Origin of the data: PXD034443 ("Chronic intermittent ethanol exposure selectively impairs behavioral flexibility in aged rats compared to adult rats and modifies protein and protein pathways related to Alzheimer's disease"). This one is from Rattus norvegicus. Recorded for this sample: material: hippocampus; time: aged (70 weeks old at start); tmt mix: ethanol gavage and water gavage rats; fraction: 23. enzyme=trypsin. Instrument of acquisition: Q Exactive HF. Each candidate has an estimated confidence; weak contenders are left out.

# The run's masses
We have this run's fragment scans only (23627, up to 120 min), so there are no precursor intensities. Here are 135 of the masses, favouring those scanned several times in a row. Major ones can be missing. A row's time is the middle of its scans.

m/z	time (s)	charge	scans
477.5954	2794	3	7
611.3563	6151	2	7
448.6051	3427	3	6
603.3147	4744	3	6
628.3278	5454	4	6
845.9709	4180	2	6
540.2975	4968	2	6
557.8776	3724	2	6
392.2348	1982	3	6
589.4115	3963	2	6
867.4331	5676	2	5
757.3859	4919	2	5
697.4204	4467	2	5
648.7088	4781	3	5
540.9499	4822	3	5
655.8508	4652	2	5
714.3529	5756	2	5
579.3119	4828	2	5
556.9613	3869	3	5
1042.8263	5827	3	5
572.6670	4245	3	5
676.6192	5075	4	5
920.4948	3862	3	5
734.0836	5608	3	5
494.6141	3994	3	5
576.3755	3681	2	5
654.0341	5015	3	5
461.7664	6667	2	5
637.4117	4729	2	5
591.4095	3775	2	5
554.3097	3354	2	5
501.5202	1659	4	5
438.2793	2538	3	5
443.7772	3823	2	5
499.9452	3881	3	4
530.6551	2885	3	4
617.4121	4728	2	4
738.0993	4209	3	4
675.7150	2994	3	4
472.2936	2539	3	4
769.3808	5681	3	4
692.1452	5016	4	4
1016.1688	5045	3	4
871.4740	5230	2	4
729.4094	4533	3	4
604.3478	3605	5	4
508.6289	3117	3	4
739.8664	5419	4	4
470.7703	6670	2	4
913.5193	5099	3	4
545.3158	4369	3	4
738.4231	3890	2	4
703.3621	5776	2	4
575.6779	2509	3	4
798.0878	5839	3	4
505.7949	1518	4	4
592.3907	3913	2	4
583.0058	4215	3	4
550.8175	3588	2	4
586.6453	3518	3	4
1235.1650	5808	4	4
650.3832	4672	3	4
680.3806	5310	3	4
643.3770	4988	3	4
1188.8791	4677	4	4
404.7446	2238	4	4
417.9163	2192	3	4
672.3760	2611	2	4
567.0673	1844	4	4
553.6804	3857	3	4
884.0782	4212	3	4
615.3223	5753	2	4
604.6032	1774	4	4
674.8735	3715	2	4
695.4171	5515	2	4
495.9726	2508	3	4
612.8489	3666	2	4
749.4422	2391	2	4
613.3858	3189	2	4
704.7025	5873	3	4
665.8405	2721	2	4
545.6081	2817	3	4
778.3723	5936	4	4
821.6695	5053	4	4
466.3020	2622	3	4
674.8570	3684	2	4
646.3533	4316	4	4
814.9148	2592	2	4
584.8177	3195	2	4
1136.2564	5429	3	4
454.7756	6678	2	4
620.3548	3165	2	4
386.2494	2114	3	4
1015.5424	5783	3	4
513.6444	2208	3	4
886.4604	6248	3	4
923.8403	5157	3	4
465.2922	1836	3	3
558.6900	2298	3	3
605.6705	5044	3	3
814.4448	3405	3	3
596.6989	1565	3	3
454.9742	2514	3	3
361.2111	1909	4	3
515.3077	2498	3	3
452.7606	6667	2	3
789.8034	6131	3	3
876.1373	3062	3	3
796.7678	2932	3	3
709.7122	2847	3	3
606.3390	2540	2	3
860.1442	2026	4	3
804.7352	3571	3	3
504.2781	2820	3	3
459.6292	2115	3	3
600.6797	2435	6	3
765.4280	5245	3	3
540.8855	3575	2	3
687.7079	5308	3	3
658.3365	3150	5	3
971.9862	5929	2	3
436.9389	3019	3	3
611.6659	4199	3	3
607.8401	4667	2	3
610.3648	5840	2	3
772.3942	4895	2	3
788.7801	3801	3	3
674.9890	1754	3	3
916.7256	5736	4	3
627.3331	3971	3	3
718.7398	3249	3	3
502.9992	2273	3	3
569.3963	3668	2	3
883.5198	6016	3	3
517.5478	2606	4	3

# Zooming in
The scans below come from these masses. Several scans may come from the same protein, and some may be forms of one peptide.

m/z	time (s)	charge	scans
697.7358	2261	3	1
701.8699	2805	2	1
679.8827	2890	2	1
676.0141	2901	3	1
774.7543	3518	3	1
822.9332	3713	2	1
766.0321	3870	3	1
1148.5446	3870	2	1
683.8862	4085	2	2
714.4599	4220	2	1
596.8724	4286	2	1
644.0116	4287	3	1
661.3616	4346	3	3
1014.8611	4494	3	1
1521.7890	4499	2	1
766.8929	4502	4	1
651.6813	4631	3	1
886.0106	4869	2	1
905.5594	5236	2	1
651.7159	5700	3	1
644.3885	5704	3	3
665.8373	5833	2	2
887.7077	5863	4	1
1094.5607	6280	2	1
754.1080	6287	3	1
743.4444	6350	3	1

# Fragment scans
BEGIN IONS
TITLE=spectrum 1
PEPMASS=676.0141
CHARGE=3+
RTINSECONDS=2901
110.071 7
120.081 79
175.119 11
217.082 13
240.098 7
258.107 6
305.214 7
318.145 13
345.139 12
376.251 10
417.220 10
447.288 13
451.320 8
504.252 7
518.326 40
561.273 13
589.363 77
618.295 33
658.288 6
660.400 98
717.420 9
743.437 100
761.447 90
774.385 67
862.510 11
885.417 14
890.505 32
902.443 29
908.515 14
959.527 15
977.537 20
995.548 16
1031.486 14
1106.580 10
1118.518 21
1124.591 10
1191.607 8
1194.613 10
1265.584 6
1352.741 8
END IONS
Top hit: (+304.21)-AAAAATFSEQVGGGSGGAGR (high)
From: Synapsin-1 (Syn1, P09951)
What each peak is: Imm-F = 120.081, y1 = 175.119, internal SE = 217.082, internal EQ-H2O = 240.098, internal EQ = 258.107, intact tag = 305.214, internal SEQ = 345.139, b1 = 376.251, y5 = 417.220, b2 = 447.288, y6 = 504.252, b3 = 518.326, y7 = 561.273, b4 = 589.363, y8 = 618.295, y9-NH3 = 658.288, b5 = 660.400, b6-H2O = 743.437, b6 = 761.447, y10 = 774.385, y11-NH3 = 885.417, b7-H2O = 890.505, y11 = 902.443, b7 = 908.515, b8-H2O = 977.537, b8 = 995.548, y12 = 1031.486, b9-H2O = 1106.580, y13 = 1118.518, b9 = 1124.591, y14 = 1265.584

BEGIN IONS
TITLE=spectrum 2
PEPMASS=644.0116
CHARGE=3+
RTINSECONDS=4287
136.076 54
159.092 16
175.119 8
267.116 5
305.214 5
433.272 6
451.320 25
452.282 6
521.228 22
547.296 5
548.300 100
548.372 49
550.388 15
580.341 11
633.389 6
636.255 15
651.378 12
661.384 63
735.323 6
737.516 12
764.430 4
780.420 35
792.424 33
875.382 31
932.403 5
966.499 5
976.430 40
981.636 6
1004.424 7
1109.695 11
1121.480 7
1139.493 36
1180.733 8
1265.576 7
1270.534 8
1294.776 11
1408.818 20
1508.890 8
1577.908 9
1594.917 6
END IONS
Top hit: (+304.21)-FQAEWDDSVPK(+304.21) (high)
From: Phosphatidylethanolamine-binding protein 1 (Pebp1, P31044)
What each peak is: Imm-W = 159.092, intact tag = 305.214, y1 = 451.320, b1 = 452.282, y2 = 548.372, b2 = 580.341, b3 = 651.378, b4 = 780.420, b5 = 966.499, b8-H2O = 1265.576

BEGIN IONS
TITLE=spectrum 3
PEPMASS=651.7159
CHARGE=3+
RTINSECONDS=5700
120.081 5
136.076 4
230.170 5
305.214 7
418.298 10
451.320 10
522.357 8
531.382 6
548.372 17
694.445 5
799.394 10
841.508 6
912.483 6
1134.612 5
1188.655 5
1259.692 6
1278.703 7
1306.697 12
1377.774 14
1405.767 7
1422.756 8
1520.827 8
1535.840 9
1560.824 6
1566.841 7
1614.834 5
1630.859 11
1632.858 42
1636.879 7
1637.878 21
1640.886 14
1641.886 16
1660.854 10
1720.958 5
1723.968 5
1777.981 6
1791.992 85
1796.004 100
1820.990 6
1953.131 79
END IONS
Top hit: (+304.21)-LLYAFAEATVPK(+304.21) and a sodium ion in place of a proton (+21.982 Da), position not fixed by the fragments (fairly high)
From: Propionyl-CoA carboxylase beta chain, mitochondrial (Pccb, P07633)
What each peak is: Imm-F = 120.081, Imm-Y = 136.076, intact tag = 305.214, b1 = 418.298, y1 = 451.320, b2 = 531.382, y2 = 548.372, b3 = 694.445, b7 = 1134.612, y8 = 1188.655, y9 = 1259.692, a9 = 1278.703, b9 = 1306.697, a10 = 1377.774, b10 = 1405.767, y10 = 1422.756, y11 = 1535.840, prec = 1953.131

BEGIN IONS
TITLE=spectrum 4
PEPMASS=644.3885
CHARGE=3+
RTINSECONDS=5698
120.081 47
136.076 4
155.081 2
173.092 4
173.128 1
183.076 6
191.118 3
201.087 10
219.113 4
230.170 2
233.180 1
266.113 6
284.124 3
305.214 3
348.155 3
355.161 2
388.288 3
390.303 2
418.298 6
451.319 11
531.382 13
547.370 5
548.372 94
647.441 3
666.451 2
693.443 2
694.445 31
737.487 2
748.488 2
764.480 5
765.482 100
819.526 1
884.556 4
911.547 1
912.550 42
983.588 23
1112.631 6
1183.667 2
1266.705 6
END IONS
Against scan 3, the neutral mass is about 21.98 Da lighter. Recurring here: scan 3's b1, b2, b3, y1 and y2. Moved by the same mass: scan 3's b7 to 1112.631.
Top hit: (+304.21)-LLYAFAEATVPK(+304.21) (high)
From: Propionyl-CoA carboxylase beta chain, mitochondrial (Pccb, P07633)
What each peak is: Imm-F = 120.081, Imm-Y = 136.076, internal AT-H2O = 155.081, internal AT = 173.092, internal AE-H2O = 183.076, internal AF-CO = 191.118, internal AE = 201.087, internal AF = 219.113, intact tag = 305.214, internal FAE = 348.155, a1 = 390.303, b1 = 418.298, y1 = 451.319, b2 = 531.382, y2 = 548.372, y3 = 647.441, a3 = 666.451, b3 = 694.445, a4 = 737.487, y4 = 748.488, b4 = 765.482, y5 = 819.526, a5 = 884.556, b5 = 912.550, b6 = 983.588, b7 = 1112.631, b8 = 1183.667, b9-H2O = 1266.705

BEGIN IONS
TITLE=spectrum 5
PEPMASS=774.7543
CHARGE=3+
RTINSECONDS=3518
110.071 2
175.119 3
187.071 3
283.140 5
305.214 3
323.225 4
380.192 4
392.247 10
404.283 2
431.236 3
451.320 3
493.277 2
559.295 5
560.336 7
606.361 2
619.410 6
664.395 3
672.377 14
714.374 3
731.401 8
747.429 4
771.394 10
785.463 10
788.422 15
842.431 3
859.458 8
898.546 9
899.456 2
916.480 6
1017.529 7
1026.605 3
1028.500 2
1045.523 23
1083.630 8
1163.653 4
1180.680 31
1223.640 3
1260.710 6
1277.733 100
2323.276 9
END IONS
Top hit: (+304.21)-SPANGGAGEPPGQLLLQQQR (high)
From: Tubulin polyglutamylase complex subunit 1 (Tpgs1, D4A463)
What each peak is: y1 = 175.119, internal GE = 187.071, internal PAN = 283.140, intact tag = 305.214, internal PPGQ = 380.192, b1 = 392.247, y3 = 431.236, internal PPGQL = 493.277, y4 = 559.295, b3 = 560.336, internal PPGQLL = 606.361, y5 = 672.377, b5-NH3 = 714.374, b5 = 731.401, b6-NH3 = 771.394, y6 = 785.463, b6 = 788.422, b7-NH3 = 842.431, b7 = 859.458, y7 = 898.546, b8-NH3 = 899.456, b8 = 916.480, a9 = 1017.529, y8 = 1026.605, b9-NH3 = 1028.500, b9 = 1045.523, y9 = 1083.630, y10-NH3 = 1163.653, y10 = 1180.680, y11-NH3 = 1260.710, y11 = 1277.733

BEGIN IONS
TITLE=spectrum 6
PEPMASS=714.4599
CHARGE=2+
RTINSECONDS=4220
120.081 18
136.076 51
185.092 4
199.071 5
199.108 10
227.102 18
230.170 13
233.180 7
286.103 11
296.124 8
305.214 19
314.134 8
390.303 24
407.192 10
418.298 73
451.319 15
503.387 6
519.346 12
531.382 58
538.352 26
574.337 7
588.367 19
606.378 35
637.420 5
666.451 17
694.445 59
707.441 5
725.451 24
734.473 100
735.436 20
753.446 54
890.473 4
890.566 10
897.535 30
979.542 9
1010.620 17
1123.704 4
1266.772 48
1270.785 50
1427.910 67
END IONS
Top hit: (+304.21)-LLYPVSK(+304.21) (high)
From: Phosphatidylinositol 3-kinase regulatory subunit alpha (Pik3r1, Q63787) (or a close relative)
What each peak is: Imm-Y = 136.076, intact tag = 305.214, a1 = 390.303, b1 = 418.298, y1 = 451.319, a2 = 503.387, b2 = 531.382, y2 = 538.352, y3 = 637.420, a3 = 666.451, b3 = 694.445, y4 = 734.473, b5 = 890.566, y5 = 897.535, y6 = 1010.620, prec = 1427.910

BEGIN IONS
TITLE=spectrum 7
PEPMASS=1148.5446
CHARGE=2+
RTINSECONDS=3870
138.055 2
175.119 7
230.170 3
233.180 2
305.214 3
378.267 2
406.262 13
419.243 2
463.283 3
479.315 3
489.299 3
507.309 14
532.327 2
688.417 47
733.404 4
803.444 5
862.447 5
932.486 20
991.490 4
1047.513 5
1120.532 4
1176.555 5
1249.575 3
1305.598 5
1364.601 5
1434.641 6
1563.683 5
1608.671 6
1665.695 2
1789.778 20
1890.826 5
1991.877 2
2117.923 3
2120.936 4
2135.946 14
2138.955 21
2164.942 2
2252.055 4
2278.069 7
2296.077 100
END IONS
Top hit: (+304.21)-TTPEEEEEDEDGVIMIR (high)
From: Sodium/hydrogen exchanger 1 (Slc9a1, P26431)
What each peak is: y1 = 175.119, intact tag = 305.214, a1 = 378.267, b1 = 406.262, y3 = 419.243, a2 = 479.315, b2-H2O = 489.299, b2 = 507.309, y4 = 532.327, y6 = 688.417, b4 = 733.404, y7 = 803.444, b5 = 862.447, y8 = 932.486, b6 = 991.490, y9 = 1047.513, b7 = 1120.532, y10 = 1176.555, b8 = 1249.575, y11 = 1305.598, b9 = 1364.601, y12 = 1434.641, y13 = 1563.683, b11 = 1608.671, b12 = 1665.695, y15 = 1789.778, y16 = 1890.826, prec = 2296.077

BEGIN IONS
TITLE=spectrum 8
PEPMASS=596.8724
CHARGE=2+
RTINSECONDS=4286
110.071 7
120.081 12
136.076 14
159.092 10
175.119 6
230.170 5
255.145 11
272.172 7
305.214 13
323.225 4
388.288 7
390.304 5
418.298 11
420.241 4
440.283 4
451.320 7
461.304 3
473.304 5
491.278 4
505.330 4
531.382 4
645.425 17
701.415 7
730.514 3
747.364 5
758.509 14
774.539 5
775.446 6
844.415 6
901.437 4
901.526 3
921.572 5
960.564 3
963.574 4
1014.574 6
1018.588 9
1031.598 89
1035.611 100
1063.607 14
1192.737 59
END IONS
Top hit: (+304.21)-ILNLYPR (high)
From: Dihydropyrimidinase-related protein 5 (Dpysl5, Q9JHU0)
What each peak is: Imm-Y = 136.076, y1 = 175.119, y2-NH3 = 255.145, y2 = 272.172, intact tag = 305.214, a1 = 390.304, b1 = 418.298, b2 = 531.382, b3 = 645.425, a4 = 730.514, b4 = 758.509, y6 = 775.446, b5 = 921.572, prec = 1192.737

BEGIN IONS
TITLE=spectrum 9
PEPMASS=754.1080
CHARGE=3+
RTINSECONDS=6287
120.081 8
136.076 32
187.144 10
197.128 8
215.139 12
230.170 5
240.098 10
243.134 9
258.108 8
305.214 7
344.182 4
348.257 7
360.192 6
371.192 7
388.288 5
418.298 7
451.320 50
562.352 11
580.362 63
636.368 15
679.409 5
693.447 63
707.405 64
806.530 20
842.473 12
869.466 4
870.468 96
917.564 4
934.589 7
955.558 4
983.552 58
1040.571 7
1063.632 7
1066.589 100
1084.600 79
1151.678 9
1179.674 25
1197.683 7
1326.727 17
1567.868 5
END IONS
Top hit: (+304.21)-LW(+31.99)AYLTIEQLLEK(+304.21) (fairly high)
From: Inter-alpha-trypsin inhibitor heavy chain H3 (Itih3, Q63416)
What each peak is: Imm-Y = 136.076, internal LT-CO = 187.144, internal LT-H2O = 197.128, internal LT = 215.139, internal EQ-H2O = 240.098, internal IE = 243.134, internal EQ = 258.108, intact tag = 305.214, internal TIE = 344.182, internal IEQ = 371.192, b1 = 418.298, y1 = 451.320, y2-H2O = 562.352, y2 = 580.362, b2 = 636.368, a3 = 679.409, y3 = 693.447, b3 = 707.405, y4 = 806.530, a4 = 842.473, b4 = 870.468, y5-NH3 = 917.564, y5 = 934.589, a5 = 955.558, b5 = 983.552, y6 = 1063.632, b6-H2O = 1066.589, b6 = 1084.600, b7-H2O = 1179.674, b7 = 1197.683, b8 = 1326.727, b10 = 1567.868

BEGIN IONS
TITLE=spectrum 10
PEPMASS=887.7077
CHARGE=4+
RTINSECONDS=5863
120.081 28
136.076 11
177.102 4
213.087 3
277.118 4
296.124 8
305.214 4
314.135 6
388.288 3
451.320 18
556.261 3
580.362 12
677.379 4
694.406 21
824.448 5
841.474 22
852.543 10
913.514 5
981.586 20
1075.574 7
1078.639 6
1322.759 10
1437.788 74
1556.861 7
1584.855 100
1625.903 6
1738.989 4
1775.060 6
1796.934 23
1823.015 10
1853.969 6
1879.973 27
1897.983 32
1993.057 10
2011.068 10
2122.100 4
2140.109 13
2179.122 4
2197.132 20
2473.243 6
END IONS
Top hit: (+304.21)-K(+304.21)DEPPFDFPDTLEGFEYAFNEK(+304.21) (high)
From: ARB2 cotranscriptional regulator A (Arb2a, A0A1W2Q630)
What each peak is: Imm-F = 120.081, Imm-Y = 136.076, internal PD = 213.087, internal FE = 277.118, internal PDT-H2O = 296.124, intact tag = 305.214, internal PDT = 314.135, y1 = 451.320, internal PDTLE = 556.261, y2 = 580.362, y3-NH3 = 677.379, y3 = 694.406, y4-NH3 = 824.448, y4 = 841.474, b2 = 852.543, b3 = 981.586, y6 = 1075.574, b4 = 1078.639, b6 = 1322.759, b7 = 1437.788, a8 = 1556.861, b8 = 1584.855, b10 = 1796.934, b11-H2O = 1879.973, b11 = 1897.983, b12-H2O = 1993.057, b12 = 2011.068, b13-H2O = 2122.100, b13 = 2140.109, b14-H2O = 2179.122, b14 = 2197.132, b16 = 2473.243

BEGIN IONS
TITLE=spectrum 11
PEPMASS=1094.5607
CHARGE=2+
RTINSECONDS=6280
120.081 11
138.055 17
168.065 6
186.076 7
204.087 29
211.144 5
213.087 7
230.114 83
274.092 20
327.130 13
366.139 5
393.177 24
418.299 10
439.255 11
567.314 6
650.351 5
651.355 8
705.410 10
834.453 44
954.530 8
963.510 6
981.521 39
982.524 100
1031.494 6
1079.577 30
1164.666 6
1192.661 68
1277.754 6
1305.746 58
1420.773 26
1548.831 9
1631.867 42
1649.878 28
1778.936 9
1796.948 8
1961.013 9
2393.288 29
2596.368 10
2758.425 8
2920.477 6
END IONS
Top hit: (+304.21)-LGTEEFPLIDQTFYPN (fairly high)
From: Synapsin-1 (Syn1, P09951)
What each peak is: Imm-F = 120.081, y2-NH3 = 213.087, y2 = 230.114, y3 = 393.177, b1 = 418.299, internal PLID = 439.255, internal PLIDQ = 567.314, b4 = 705.410, b5 = 834.453, b6-H2O = 963.510, b6 = 981.521

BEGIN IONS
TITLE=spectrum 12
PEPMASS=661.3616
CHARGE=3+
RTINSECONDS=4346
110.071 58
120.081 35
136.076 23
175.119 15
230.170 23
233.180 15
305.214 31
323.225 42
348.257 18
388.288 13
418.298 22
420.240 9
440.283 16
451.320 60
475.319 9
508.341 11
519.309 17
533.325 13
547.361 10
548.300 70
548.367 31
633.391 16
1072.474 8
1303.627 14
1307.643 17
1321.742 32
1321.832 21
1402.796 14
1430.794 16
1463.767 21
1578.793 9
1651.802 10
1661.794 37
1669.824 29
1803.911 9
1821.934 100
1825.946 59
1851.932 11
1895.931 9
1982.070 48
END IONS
Top hit: (+304.21)-VDYGGVTVDELGK(+304.21) plus a sodium ion in place of a proton (+21.982 Da), site not determined (very low)
From: Phosphatidylethanolamine-binding protein 1 (Pebp1, P31044), if the peptide is right
What each peak is: Imm-Y = 136.076, intact tag = 305.214, y1 = 451.320, y2 = 508.341, b2 = 519.309, y11 = 1463.767, y12 = 1578.793, prec = 1982.070

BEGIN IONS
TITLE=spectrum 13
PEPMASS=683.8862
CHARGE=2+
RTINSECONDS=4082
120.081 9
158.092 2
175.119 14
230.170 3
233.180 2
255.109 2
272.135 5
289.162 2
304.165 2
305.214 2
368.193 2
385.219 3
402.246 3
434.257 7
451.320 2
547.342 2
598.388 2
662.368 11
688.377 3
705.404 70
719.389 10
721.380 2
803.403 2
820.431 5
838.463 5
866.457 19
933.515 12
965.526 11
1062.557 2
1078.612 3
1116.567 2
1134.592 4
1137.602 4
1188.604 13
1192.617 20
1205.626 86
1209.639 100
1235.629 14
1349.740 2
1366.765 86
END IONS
Top hit: (+304.21)-EIDGFVLNR (high)
From: Lambda-crystallin homolog (Cryl1, Q811X6)
What each peak is: Imm-F = 120.081, y1-NH3 = 158.092, y1 = 175.119, y2-NH3 = 272.135, y2 = 289.162, internal GFV = 304.165, intact tag = 305.214, y3-NH3 = 385.219, y3 = 402.246, b1 = 434.257, b2 = 547.342, b3 = 662.368, y6-NH3 = 688.377, y6 = 705.404, b4 = 719.389, y7-NH3 = 803.403, y7 = 820.431, a5 = 838.463, b5 = 866.457, y8 = 933.515, b6 = 965.526, b7 = 1078.612, prec = 1366.765

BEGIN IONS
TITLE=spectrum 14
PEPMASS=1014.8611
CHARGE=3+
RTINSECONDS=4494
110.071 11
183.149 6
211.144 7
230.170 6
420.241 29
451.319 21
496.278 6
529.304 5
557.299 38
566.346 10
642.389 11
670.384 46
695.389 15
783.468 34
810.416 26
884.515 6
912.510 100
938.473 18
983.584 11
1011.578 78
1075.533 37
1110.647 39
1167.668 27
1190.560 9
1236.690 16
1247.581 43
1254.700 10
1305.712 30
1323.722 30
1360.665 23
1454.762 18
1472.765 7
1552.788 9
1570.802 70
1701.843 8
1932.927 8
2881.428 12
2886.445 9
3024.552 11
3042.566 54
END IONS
Top hit: (+304.21)-DHIIEVVGSSMPLIGDHQDEDK(+304.21) (high)
From: Synapsin-1 (Syn1, P09951)
What each peak is: Imm-H = 110.071, internal PL-CO = 183.149, internal PL = 211.144, b1 = 420.241, y1 = 451.319, internal PLIGD = 496.278, a2 = 529.304, b2 = 557.299, y2 = 566.346, a3 = 642.389, b3 = 670.384, y3 = 695.389, b4 = 783.468, y4 = 810.416, a5 = 884.515, b5 = 912.510, y5 = 938.473, a6 = 983.584, b6 = 1011.578, y6 = 1075.533, b7 = 1110.647, b8 = 1167.668, y7 = 1190.560, b9-H2O = 1236.690, y8 = 1247.581, b9 = 1254.700, b10-H2O = 1323.722, y9 = 1360.665, b11-H2O = 1454.762, b11 = 1472.765, y11-H2O = 1552.788, y11 = 1570.802, y12 = 1701.843, y15 = 1932.927, prec = 3042.566

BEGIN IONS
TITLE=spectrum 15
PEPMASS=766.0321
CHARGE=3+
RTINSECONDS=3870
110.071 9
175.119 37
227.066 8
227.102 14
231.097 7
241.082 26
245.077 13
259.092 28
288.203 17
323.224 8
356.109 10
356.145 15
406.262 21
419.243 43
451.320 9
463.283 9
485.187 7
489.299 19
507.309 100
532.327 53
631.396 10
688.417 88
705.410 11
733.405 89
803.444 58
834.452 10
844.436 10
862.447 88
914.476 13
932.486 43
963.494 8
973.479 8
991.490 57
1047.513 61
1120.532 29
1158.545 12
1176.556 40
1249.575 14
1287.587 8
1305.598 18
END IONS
The same neutral mass as scan 7, in a different charge state and at about the same time. The peaks in common include that scan's y3, y4, y6, y7, y8, y9, y10 and y11.
Top hit: (+304.21)-TTPEEEEEDEDGVIMIR (high)
From: Sodium/hydrogen exchanger 1 (Slc9a1, P26431)
What each peak is: y1 = 175.119, internal ED-H2O = 227.066, internal PE = 227.102, internal EE-CO = 231.097, internal EE-H2O = 241.082, internal ED = 245.077, internal EE = 259.092, y2 = 288.203, internal PEE = 356.145, b1 = 406.262, y3 = 419.243, internal PEEE = 485.187, b2-H2O = 489.299, b2 = 507.309, y4 = 532.327, y5 = 631.396, y6 = 688.417, a4 = 705.410, b4 = 733.405, y7 = 803.444, a5 = 834.452, b5-H2O = 844.436, b5 = 862.447, y8-H2O = 914.476, y8 = 932.486, a6 = 963.494, b6-H2O = 973.479, b6 = 991.490, y9 = 1047.513, b7 = 1120.532, y10-H2O = 1158.545, y10 = 1176.556, b8 = 1249.575, y11-H2O = 1287.587, y11 = 1305.598

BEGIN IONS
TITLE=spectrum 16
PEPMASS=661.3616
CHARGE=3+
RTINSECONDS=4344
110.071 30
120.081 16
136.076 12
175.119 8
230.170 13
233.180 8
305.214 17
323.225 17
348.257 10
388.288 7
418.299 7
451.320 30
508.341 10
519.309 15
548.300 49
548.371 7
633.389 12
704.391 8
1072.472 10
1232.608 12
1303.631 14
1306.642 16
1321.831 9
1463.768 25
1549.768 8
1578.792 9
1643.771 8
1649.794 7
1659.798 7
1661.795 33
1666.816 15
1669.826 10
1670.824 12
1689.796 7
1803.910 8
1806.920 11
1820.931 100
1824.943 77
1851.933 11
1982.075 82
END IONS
Top hit: (+304.21)-VDYGGVTVDELGK(+304.21) with a sodium ion in place of a proton (+21.982 Da); the site is not settled (low)
From: Phosphatidylethanolamine-binding protein 1 (Pebp1, P31044), if the peptide is right
What each peak is: Imm-Y = 136.076, intact tag = 305.214, y1 = 451.320, y2 = 508.341, b2 = 519.309, b9 = 1232.608, y11 = 1463.768, y12 = 1578.792, prec = 1982.075

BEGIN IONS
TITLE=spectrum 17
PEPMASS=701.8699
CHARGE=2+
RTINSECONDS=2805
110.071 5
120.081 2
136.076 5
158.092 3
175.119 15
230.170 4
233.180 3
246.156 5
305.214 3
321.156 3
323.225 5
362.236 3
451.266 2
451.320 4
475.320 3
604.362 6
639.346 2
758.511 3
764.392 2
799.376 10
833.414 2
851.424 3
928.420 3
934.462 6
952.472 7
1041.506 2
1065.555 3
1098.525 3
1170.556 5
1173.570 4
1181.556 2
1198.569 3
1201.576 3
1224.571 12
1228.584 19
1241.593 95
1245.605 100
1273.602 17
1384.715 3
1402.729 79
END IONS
Top hit: (+304.21)-GLEC(+57.02)STLYR (high)
From: Phosphatidylinositol 3-kinase regulatory subunit alpha (Pik3r1, Q63787)
What each peak is: Imm-Y = 136.076, y1-NH3 = 158.092, y1 = 175.119, intact tag = 305.214, y2-NH3 = 321.156, b1 = 362.236, y3 = 451.266, b2 = 475.320, b3 = 604.362, y5 = 639.346, b4 = 764.392, y6 = 799.376, b5-H2O = 833.414, b5 = 851.424, y7 = 928.420, b6-H2O = 934.462, b6 = 952.472, y8 = 1041.506, b7 = 1065.555, prec = 1402.729

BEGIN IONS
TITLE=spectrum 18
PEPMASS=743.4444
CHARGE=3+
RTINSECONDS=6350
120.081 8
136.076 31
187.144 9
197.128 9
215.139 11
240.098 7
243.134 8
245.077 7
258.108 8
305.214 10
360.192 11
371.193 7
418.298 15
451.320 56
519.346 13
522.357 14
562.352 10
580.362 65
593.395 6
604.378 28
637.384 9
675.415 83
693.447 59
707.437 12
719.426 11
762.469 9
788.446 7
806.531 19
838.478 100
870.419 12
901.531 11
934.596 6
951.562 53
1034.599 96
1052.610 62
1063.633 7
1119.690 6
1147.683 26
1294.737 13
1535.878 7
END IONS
Compared with scan 9, this peptide measures about 31.99 Da lighter. The peaks in common include scan 9's b1, y1, y2, y3, y4, y5 and y6. Moved by the same mass: that scan's b2 to 604.378, b3 to 675.415, b4 to 838.478, b5 to 951.562, b6 to 1052.610.
Top hit: (+304.21)-LWAYLTIEQLLEK(+304.21) (high)
From: Inter-alpha-trypsin inhibitor heavy chain H3 (Itih3, Q63416)
What each peak is: Imm-Y = 136.076, internal LT-CO = 187.144, internal LT-H2O = 197.128, internal LT = 215.139, internal EQ-H2O = 240.098, internal IE = 243.134, internal EQ = 258.108, intact tag = 305.214, internal IEQ = 371.193, b1 = 418.298, y1 = 451.320, y2-H2O = 562.352, y2 = 580.362, b2 = 604.378, b3 = 675.415, y3 = 693.447, y4 = 806.531, b4 = 838.478, y5 = 934.596, b5 = 951.562, b6-H2O = 1034.599, b6 = 1052.610, y6 = 1063.633, b7-H2O = 1147.683, b8 = 1294.737, b10 = 1535.878

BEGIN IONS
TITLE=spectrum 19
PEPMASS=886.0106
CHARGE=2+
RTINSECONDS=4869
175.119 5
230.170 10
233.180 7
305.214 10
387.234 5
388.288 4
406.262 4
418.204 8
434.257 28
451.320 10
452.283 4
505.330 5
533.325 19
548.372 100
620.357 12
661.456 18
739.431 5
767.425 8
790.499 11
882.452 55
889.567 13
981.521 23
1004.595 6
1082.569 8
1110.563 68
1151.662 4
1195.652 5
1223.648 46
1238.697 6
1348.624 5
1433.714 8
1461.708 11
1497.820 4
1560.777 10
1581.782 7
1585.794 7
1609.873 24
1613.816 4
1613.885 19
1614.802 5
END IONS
Top hit: (+304.21)-EVSFDVELPK(+304.21) (high)
From: Inter-alpha-trypsin inhibitor heavy chain H3 (Itih3, Q63416)
What each peak is: intact tag = 305.214, a1 = 406.262, b1 = 434.257, y1 = 451.320, a2 = 505.330, b2 = 533.325, y2 = 548.372, b3 = 620.357, y3 = 661.456, a4 = 739.431, b4 = 767.425, y4 = 790.499, b5 = 882.452, y5 = 889.567, b6 = 981.521, y6 = 1004.595, a7 = 1082.569, b7 = 1110.563, y7 = 1151.662, a8 = 1195.652, b8 = 1223.648, y8 = 1238.697

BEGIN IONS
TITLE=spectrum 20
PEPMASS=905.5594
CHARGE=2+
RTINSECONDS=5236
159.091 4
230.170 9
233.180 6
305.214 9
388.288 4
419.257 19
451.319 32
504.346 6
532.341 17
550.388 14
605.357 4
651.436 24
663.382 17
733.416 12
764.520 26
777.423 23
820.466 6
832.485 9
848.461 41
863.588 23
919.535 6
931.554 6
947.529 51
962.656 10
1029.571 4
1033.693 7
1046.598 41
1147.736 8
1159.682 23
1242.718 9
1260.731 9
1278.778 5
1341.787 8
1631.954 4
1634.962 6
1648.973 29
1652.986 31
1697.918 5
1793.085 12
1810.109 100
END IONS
Top hit: (+304.21)-NLMNAVVLTVK(+304.21) (high)
From: Catenin alpha-2 (Ctnna2, A0ABK0LFY4)
What each peak is: intact tag = 305.214, b1 = 419.257, y1 = 451.319, a2 = 504.346, b2 = 532.341, y2 = 550.388, y3 = 651.436, b3 = 663.382, y4 = 764.520, b4 = 777.423, a5 = 820.466, b5 = 848.461, y5 = 863.588, a6 = 919.535, b6 = 947.529, y6 = 962.656, b7-NH3 = 1029.571, y7 = 1033.693, b7 = 1046.598, y8 = 1147.736, b8 = 1159.682, b9-H2O = 1242.718, b9 = 1260.731, y9 = 1278.778, b10-H2O = 1341.787, prec = 1810.109

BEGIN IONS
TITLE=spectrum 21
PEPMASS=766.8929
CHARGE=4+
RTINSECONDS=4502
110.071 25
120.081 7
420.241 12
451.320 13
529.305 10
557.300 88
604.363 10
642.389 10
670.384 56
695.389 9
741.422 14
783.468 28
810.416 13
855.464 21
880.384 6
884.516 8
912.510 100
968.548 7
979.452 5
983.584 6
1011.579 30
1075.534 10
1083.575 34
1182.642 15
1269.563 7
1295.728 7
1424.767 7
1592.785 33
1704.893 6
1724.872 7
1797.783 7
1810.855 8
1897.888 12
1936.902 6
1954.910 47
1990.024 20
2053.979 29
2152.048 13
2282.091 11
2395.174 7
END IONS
Against scan 14, this peptide measures about 21.98 Da heavier. The peaks in common include that scan's b3, b4, b5, b6, y1, y3, y4 and y6. Shifted by that mass: scan 14's y8 to 1269.563, y11 to 1592.785, y15 to 1954.910.
Top hit: (+304.21)-DHIIEVVGSSMPLIGDHQDEDK(+304.21) with a sodium ion in place of a proton (+21.982 Da); the site is not settled (fairly high)
From: Synapsin-1 (Syn1, P09951)
What each peak is: Imm-H = 110.071, b1 = 420.241, y1 = 451.320, a2 = 529.305, b2 = 557.300, a3 = 642.389, b3 = 670.384, y3 = 695.389, b4 = 783.468, y4 = 810.416, a5 = 884.516, b5 = 912.510, a6 = 983.584, b6 = 1011.579, y6 = 1075.534, y8 = 1269.563, y11 = 1592.785, y13 = 1810.855, y14 = 1897.888, y15-H2O = 1936.902, y15 = 1954.910, b16 = 1990.024, y16 = 2053.979, y18 = 2282.091, y19 = 2395.174

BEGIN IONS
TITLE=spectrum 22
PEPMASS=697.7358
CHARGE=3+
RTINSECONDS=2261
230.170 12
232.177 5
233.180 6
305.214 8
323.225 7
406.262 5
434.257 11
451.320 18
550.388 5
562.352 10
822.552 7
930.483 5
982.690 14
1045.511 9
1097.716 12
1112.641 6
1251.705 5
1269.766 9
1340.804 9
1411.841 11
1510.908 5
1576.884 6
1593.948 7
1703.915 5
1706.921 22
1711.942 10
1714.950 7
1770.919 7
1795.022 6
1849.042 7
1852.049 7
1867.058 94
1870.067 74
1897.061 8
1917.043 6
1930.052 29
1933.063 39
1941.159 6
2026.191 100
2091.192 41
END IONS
Top hit: (+304.21)-EM(+15.99)VAAGDN(+0.98)K(+304.21)VK(+304.21) (fairly high)
From: Glutaminase kidney isoform, mitochondrial (Gls, P13264)
What each peak is: intact tag = 305.214, a1 = 406.262, b1 = 434.257, y1 = 451.320, y2 = 550.388, b7-CH4SO = 930.483, y3 = 982.690, b8-CH4SO = 1045.511, y4 = 1097.716, y6 = 1269.766, y7 = 1340.804, y8 = 1411.841, y9 = 1510.908, b10-CH4SO = 1576.884, y10-CH4SO = 1593.948, prec = 2091.192

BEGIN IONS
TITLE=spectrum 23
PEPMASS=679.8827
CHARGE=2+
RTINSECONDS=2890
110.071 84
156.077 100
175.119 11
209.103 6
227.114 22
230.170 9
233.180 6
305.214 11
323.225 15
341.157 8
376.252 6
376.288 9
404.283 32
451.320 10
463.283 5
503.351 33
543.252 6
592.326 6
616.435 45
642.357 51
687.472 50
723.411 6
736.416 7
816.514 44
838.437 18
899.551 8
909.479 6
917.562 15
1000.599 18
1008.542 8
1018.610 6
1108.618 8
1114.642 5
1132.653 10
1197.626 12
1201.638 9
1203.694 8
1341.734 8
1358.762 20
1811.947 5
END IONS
Top hit: (+304.21)-VVLAETTNAH (high)
From: Dihydropyrimidinase-related protein 5 (Dpysl5, Q9JHU0)
What each peak is: Imm-H = 110.071, y1 = 156.077, y2-H2O = 209.103, y2 = 227.114, intact tag = 305.214, y3 = 341.157, a1 = 376.288, b1 = 404.283, b2 = 503.351, y5 = 543.252, b3 = 616.435, b4 = 687.472, b5 = 816.514, b6-H2O = 899.551, b6 = 917.562, b7-H2O = 1000.599, b7 = 1018.610, b8-H2O = 1114.642, b8 = 1132.653, b9 = 1203.694, prec = 1358.762

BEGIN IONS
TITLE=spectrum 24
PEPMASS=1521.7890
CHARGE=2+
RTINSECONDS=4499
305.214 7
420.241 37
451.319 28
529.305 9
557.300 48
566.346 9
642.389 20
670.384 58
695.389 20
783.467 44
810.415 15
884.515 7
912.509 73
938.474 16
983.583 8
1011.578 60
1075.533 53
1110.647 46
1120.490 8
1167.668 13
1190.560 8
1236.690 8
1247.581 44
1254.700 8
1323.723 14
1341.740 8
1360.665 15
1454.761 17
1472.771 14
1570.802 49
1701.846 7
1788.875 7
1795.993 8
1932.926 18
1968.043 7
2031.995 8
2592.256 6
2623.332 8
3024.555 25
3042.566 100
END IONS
Same neutral mass as scan 14, at another charge and at about the same time. Recurring here: scan 14's y5, y6, y7, y8, y9, y11, y12 and y15.
Top hit: (+304.21)-DHIIEVVGSSMPLIGDHQDEDK(+304.21) (high)
From: Synapsin-1 (Syn1, P09951)
What each peak is: intact tag = 305.214, b1 = 420.241, y1 = 451.319, a2 = 529.305, b2 = 557.300, y2 = 566.346, a3 = 642.389, b3 = 670.384, y3 = 695.389, b4 = 783.467, y4 = 810.415, a5 = 884.515, b5 = 912.509, y5 = 938.474, a6 = 983.583, b6 = 1011.578, y6 = 1075.533, b7 = 1110.647, b8 = 1167.668, y7 = 1190.560, b9-H2O = 1236.690, y8 = 1247.581, b9 = 1254.700, b10-H2O = 1323.723, b10 = 1341.740, y9 = 1360.665, b11-H2O = 1454.761, b11 = 1472.771, y11 = 1570.802, y12 = 1701.846, y13 = 1788.875, b14 = 1795.993, y15 = 1932.926, b16 = 1968.043, y16 = 2031.995, b21 = 2592.256, y21 = 2623.332, prec = 3042.566

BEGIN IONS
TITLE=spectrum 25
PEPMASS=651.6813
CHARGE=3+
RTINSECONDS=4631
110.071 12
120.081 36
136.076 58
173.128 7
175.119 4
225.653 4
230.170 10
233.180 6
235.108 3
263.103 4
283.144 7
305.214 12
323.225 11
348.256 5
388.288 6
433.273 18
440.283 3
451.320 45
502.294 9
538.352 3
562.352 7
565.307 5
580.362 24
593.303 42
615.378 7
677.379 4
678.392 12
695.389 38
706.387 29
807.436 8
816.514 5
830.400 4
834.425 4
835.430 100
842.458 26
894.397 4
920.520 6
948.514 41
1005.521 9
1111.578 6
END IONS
Top hit: (+304.21)-QC(+57.02)IELYFDEK(+304.21) (high)
From: Neuropilin and tolloid-like protein 1 (Neto1, D4AAD6)
What each peak is: Imm-F = 120.081, Imm-Y = 136.076, internal FD-CO = 235.108, internal FD = 263.103, intact tag = 305.214, b1 = 433.273, y1 = 451.320, y2-H2O = 562.352, a2 = 565.307, y2 = 580.362, b2 = 593.303, y3-H2O = 677.379, a3 = 678.392, y3 = 695.389, b3 = 706.387, a4 = 807.436, b4 = 835.430, y4 = 842.458, a5 = 920.520, b5 = 948.514, y5 = 1005.521, b6 = 1111.578

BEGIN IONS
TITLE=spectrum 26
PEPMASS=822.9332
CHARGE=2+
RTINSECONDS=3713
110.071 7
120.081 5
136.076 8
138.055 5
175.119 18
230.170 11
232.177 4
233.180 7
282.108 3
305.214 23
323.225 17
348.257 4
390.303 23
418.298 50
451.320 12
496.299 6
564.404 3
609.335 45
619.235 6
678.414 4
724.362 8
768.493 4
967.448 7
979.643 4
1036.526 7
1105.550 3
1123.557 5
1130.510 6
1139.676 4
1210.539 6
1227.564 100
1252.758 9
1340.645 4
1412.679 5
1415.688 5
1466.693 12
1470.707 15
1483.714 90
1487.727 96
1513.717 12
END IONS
Top hit: (+304.21)-LPYNEDSYLAR (high)
From: Fatty acid desaturase 6 (Fads6, D3ZEE9)
What each peak is: Imm-Y = 136.076, y1 = 175.119, intact tag = 305.214, a1 = 390.303, b1 = 418.298, y5 = 609.335, internal PYNED = 619.235, b3 = 678.414, y6 = 724.362, y8 = 967.448, b6 = 1036.526, b7-H2O = 1105.550, b7 = 1123.557, y9 = 1130.510, y10-NH3 = 1210.539, y10 = 1227.564

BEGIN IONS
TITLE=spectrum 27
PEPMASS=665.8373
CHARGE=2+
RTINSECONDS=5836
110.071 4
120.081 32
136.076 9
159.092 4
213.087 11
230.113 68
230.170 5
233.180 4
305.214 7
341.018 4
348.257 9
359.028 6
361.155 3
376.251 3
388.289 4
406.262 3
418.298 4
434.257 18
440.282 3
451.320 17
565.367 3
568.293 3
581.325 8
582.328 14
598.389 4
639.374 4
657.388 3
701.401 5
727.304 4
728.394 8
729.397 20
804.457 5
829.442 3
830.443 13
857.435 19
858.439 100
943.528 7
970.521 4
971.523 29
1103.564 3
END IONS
Top hit: (+304.21)-EFFEIMPN (high)
From: Propionyl-CoA carboxylase beta chain, mitochondrial (Pccb, P07633)
What each peak is: Imm-F = 120.081, y2-NH3 = 213.087, y2 = 230.113, intact tag = 305.214, y3 = 361.155, a1 = 406.262, b1 = 434.257, b2 = 581.325, b3 = 728.394, a4 = 829.442, b4 = 857.435, b5 = 970.521

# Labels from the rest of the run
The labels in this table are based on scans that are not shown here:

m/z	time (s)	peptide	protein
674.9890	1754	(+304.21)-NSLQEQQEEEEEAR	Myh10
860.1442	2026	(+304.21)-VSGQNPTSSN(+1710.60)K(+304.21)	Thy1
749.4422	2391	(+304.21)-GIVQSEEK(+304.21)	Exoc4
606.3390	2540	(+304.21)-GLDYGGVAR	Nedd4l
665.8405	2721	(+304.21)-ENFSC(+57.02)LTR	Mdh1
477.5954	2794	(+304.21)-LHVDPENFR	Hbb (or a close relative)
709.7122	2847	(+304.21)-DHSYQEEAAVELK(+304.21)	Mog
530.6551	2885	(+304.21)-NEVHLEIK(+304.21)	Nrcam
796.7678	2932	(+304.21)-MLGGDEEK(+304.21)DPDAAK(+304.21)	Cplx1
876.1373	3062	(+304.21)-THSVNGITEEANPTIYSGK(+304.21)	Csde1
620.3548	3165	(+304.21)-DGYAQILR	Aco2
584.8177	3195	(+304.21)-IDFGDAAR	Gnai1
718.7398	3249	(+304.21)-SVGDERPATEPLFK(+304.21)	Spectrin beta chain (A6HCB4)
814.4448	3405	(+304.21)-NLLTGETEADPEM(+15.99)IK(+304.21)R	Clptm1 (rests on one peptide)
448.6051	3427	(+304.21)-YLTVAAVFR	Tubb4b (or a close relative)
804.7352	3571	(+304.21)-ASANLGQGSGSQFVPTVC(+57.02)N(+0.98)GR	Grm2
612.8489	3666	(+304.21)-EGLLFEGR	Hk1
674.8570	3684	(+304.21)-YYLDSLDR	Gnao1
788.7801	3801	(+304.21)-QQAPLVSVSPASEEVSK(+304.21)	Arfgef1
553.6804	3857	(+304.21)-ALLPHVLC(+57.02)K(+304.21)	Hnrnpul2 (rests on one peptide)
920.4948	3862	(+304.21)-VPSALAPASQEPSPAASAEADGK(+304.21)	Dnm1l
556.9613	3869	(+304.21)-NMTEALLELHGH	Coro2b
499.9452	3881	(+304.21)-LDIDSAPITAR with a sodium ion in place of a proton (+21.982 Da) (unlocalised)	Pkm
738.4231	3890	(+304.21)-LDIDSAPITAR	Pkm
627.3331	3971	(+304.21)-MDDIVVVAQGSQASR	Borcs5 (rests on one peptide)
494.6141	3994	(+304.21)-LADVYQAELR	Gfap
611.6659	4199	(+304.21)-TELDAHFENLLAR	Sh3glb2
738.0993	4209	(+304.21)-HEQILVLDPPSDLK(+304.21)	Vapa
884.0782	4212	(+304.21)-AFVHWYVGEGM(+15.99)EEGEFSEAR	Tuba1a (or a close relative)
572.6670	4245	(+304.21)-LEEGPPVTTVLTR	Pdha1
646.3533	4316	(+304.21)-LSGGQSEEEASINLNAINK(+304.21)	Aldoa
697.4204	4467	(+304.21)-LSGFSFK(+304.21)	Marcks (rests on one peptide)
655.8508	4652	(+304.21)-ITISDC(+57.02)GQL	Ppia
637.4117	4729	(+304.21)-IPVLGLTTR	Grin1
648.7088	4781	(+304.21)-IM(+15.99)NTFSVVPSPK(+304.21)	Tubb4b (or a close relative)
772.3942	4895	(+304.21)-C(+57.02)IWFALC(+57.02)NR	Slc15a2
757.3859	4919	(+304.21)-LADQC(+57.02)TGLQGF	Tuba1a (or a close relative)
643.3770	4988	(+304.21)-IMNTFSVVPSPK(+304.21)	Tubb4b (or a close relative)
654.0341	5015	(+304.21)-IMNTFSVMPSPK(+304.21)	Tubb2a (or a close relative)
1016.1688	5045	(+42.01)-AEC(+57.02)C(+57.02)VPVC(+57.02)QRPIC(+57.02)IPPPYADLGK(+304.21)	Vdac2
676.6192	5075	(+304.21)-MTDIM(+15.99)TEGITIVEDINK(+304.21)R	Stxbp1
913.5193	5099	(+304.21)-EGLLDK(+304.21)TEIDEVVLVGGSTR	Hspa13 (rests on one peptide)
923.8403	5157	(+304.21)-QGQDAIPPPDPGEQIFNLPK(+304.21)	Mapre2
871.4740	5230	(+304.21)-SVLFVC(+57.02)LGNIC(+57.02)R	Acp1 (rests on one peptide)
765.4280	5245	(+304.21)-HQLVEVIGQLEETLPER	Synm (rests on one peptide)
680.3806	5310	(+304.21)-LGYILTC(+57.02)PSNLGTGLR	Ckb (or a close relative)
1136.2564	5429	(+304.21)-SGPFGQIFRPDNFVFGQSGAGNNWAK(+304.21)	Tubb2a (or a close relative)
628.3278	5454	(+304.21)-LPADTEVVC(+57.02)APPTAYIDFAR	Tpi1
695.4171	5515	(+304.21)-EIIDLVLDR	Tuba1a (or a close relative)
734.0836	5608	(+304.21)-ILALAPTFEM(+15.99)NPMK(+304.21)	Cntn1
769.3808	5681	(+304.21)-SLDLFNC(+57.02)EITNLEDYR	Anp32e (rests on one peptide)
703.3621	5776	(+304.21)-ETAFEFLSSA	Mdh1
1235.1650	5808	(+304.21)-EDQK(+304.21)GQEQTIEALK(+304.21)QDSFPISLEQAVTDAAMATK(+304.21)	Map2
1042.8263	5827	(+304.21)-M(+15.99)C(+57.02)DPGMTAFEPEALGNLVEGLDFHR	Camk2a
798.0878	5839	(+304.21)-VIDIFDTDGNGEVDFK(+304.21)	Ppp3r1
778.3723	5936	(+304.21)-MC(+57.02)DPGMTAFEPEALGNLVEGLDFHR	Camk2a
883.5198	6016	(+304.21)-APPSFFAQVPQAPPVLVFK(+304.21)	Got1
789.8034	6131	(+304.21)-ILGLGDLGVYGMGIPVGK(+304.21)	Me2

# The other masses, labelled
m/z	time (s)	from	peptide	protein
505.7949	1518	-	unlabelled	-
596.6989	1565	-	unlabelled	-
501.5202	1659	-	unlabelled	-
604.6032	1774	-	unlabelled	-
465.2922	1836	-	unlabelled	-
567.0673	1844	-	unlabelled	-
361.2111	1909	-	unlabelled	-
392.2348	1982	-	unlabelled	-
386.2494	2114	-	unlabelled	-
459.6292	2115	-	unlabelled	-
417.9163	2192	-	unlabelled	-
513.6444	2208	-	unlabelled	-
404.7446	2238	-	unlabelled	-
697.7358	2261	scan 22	(+304.21)-EM(+15.99)VAAGDN(+0.98)K(+304.21)VK(+304.21)	Gls
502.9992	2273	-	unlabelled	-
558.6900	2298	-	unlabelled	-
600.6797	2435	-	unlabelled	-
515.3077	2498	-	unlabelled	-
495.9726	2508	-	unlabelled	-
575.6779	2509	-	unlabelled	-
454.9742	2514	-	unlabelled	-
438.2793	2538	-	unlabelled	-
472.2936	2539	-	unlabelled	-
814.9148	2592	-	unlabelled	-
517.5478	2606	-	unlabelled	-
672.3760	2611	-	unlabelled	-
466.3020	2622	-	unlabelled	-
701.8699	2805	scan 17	(+304.21)-GLEC(+57.02)STLYR	Pik3r1
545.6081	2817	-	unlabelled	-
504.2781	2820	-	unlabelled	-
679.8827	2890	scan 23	(+304.21)-VVLAETTNAH	Dpysl5
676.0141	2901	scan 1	(+304.21)-AAAAATFSEQVGGGSGGAGR	Syn1
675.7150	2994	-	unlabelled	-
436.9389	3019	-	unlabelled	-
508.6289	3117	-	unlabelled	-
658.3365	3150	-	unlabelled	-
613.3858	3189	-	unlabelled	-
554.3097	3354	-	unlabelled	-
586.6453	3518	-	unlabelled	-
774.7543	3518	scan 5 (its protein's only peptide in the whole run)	(+304.21)-SPANGGAGEPPGQLLLQQQR	Tpgs1 (rests on one peptide)
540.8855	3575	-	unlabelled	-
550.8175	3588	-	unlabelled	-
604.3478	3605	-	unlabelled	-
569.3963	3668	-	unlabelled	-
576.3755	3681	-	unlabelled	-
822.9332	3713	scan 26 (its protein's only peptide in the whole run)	(+304.21)-LPYNEDSYLAR	Fads6 (rests on one peptide)
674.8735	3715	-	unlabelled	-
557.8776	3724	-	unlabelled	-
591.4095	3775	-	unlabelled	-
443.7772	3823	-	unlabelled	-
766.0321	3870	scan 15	(+304.21)-TTPEEEEEDEDGVIMIR	Slc9a1
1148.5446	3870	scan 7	(+304.21)-TTPEEEEEDEDGVIMIR	Slc9a1
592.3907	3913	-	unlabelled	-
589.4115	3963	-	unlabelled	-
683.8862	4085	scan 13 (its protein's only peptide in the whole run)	(+304.21)-EIDGFVLNR	Cryl1 (rests on one peptide)
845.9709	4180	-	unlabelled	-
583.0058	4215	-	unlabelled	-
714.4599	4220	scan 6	(+304.21)-LLYPVSK(+304.21)	Pik3r1 (or a close relative)
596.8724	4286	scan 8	(+304.21)-ILNLYPR	Dpysl5
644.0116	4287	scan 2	(+304.21)-FQAEWDDSVPK(+304.21)	Pebp1
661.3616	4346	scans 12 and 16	(+304.21)-VDYGGVTVDELGK(+304.21) plus a sodium ion in place of a proton (+21.982 Da), site not determined (only a guess)	Pebp1, if the peptide is right
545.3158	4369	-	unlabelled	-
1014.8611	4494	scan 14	(+304.21)-DHIIEVVGSSMPLIGDHQDEDK(+304.21)	Syn1
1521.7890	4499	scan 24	(+304.21)-DHIIEVVGSSMPLIGDHQDEDK(+304.21)	Syn1
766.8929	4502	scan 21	(+304.21)-DHIIEVVGSSMPLIGDHQDEDK(+304.21) + a sodium ion in place of a proton (+21.982 Da) (site open)	Syn1
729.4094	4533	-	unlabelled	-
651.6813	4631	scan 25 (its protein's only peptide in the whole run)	(+304.21)-QC(+57.02)IELYFDEK(+304.21)	Neto1 (rests on one peptide)
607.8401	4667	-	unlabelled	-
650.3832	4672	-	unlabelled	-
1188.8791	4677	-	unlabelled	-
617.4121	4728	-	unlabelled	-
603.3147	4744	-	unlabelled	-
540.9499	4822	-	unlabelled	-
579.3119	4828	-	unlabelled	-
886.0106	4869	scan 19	(+304.21)-EVSFDVELPK(+304.21)	Itih3
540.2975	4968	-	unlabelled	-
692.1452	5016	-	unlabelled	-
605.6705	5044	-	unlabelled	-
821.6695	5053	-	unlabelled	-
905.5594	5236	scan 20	(+304.21)-NLMNAVVLTVK(+304.21)	Ctnna2
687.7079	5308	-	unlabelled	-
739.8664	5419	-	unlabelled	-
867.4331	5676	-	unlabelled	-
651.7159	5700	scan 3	(+304.21)-LLYAFAEATVPK(+304.21) + a sodium ion in place of a proton (+21.982 Da) (site open)	Pccb
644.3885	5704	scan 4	(+304.21)-LLYAFAEATVPK(+304.21)	Pccb
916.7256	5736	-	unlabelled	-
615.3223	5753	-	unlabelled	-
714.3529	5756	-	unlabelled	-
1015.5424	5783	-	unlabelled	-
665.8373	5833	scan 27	(+304.21)-EFFEIMPN	Pccb
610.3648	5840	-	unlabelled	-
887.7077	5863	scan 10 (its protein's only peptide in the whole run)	(+304.21)-K(+304.21)DEPPFDFPDTLEGFEYAFNEK(+304.21)	Arb2a (rests on one peptide)
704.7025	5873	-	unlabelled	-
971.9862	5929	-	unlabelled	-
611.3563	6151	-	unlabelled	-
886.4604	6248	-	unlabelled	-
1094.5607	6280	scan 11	(+304.21)-LGTEEFPLIDQTFYPN	Syn1
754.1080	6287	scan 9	(+304.21)-LW(+31.99)AYLTIEQLLEK(+304.21)	Itih3
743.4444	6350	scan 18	(+304.21)-LWAYLTIEQLLEK(+304.21)	Itih3
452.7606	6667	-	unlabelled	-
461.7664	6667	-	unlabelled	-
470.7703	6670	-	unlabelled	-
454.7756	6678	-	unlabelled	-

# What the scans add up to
- Scans 1, 11, 14, 21 and 24: 3 peptides of Synapsin-1 (Syn1, P09951). These scans cover residues 89-108, 239-254 and 382-403 of its 704 residues.
- Scans 3, 4 and 27: 2 peptides of Propionyl-CoA carboxylase beta chain, mitochondrial (Pccb, P07633). These scans cover residues 330-337 and 417-428 of its 541 residues.
- Scans 6 and 17: 2 peptides of Phosphatidylinositol 3-kinase regulatory subunit alpha (Pik3r1, Q63787). These scans cover residues 143-151 and 424-430 of its 724 residues. 1 of the peptides could also come from a close relative.
- Scans 8 and 23: 2 peptides of Dihydropyrimidinase-related protein 5 (Dpysl5, Q9JHU0). These scans cover residues 266-275 and 384-390 of its 564 residues.
- Scans 9, 18 and 19: 2 peptides of Inter-alpha-trypsin inhibitor heavy chain H3 (Itih3, Q63416). These scans cover residues 76-85 and 557-569 of its 887 residues.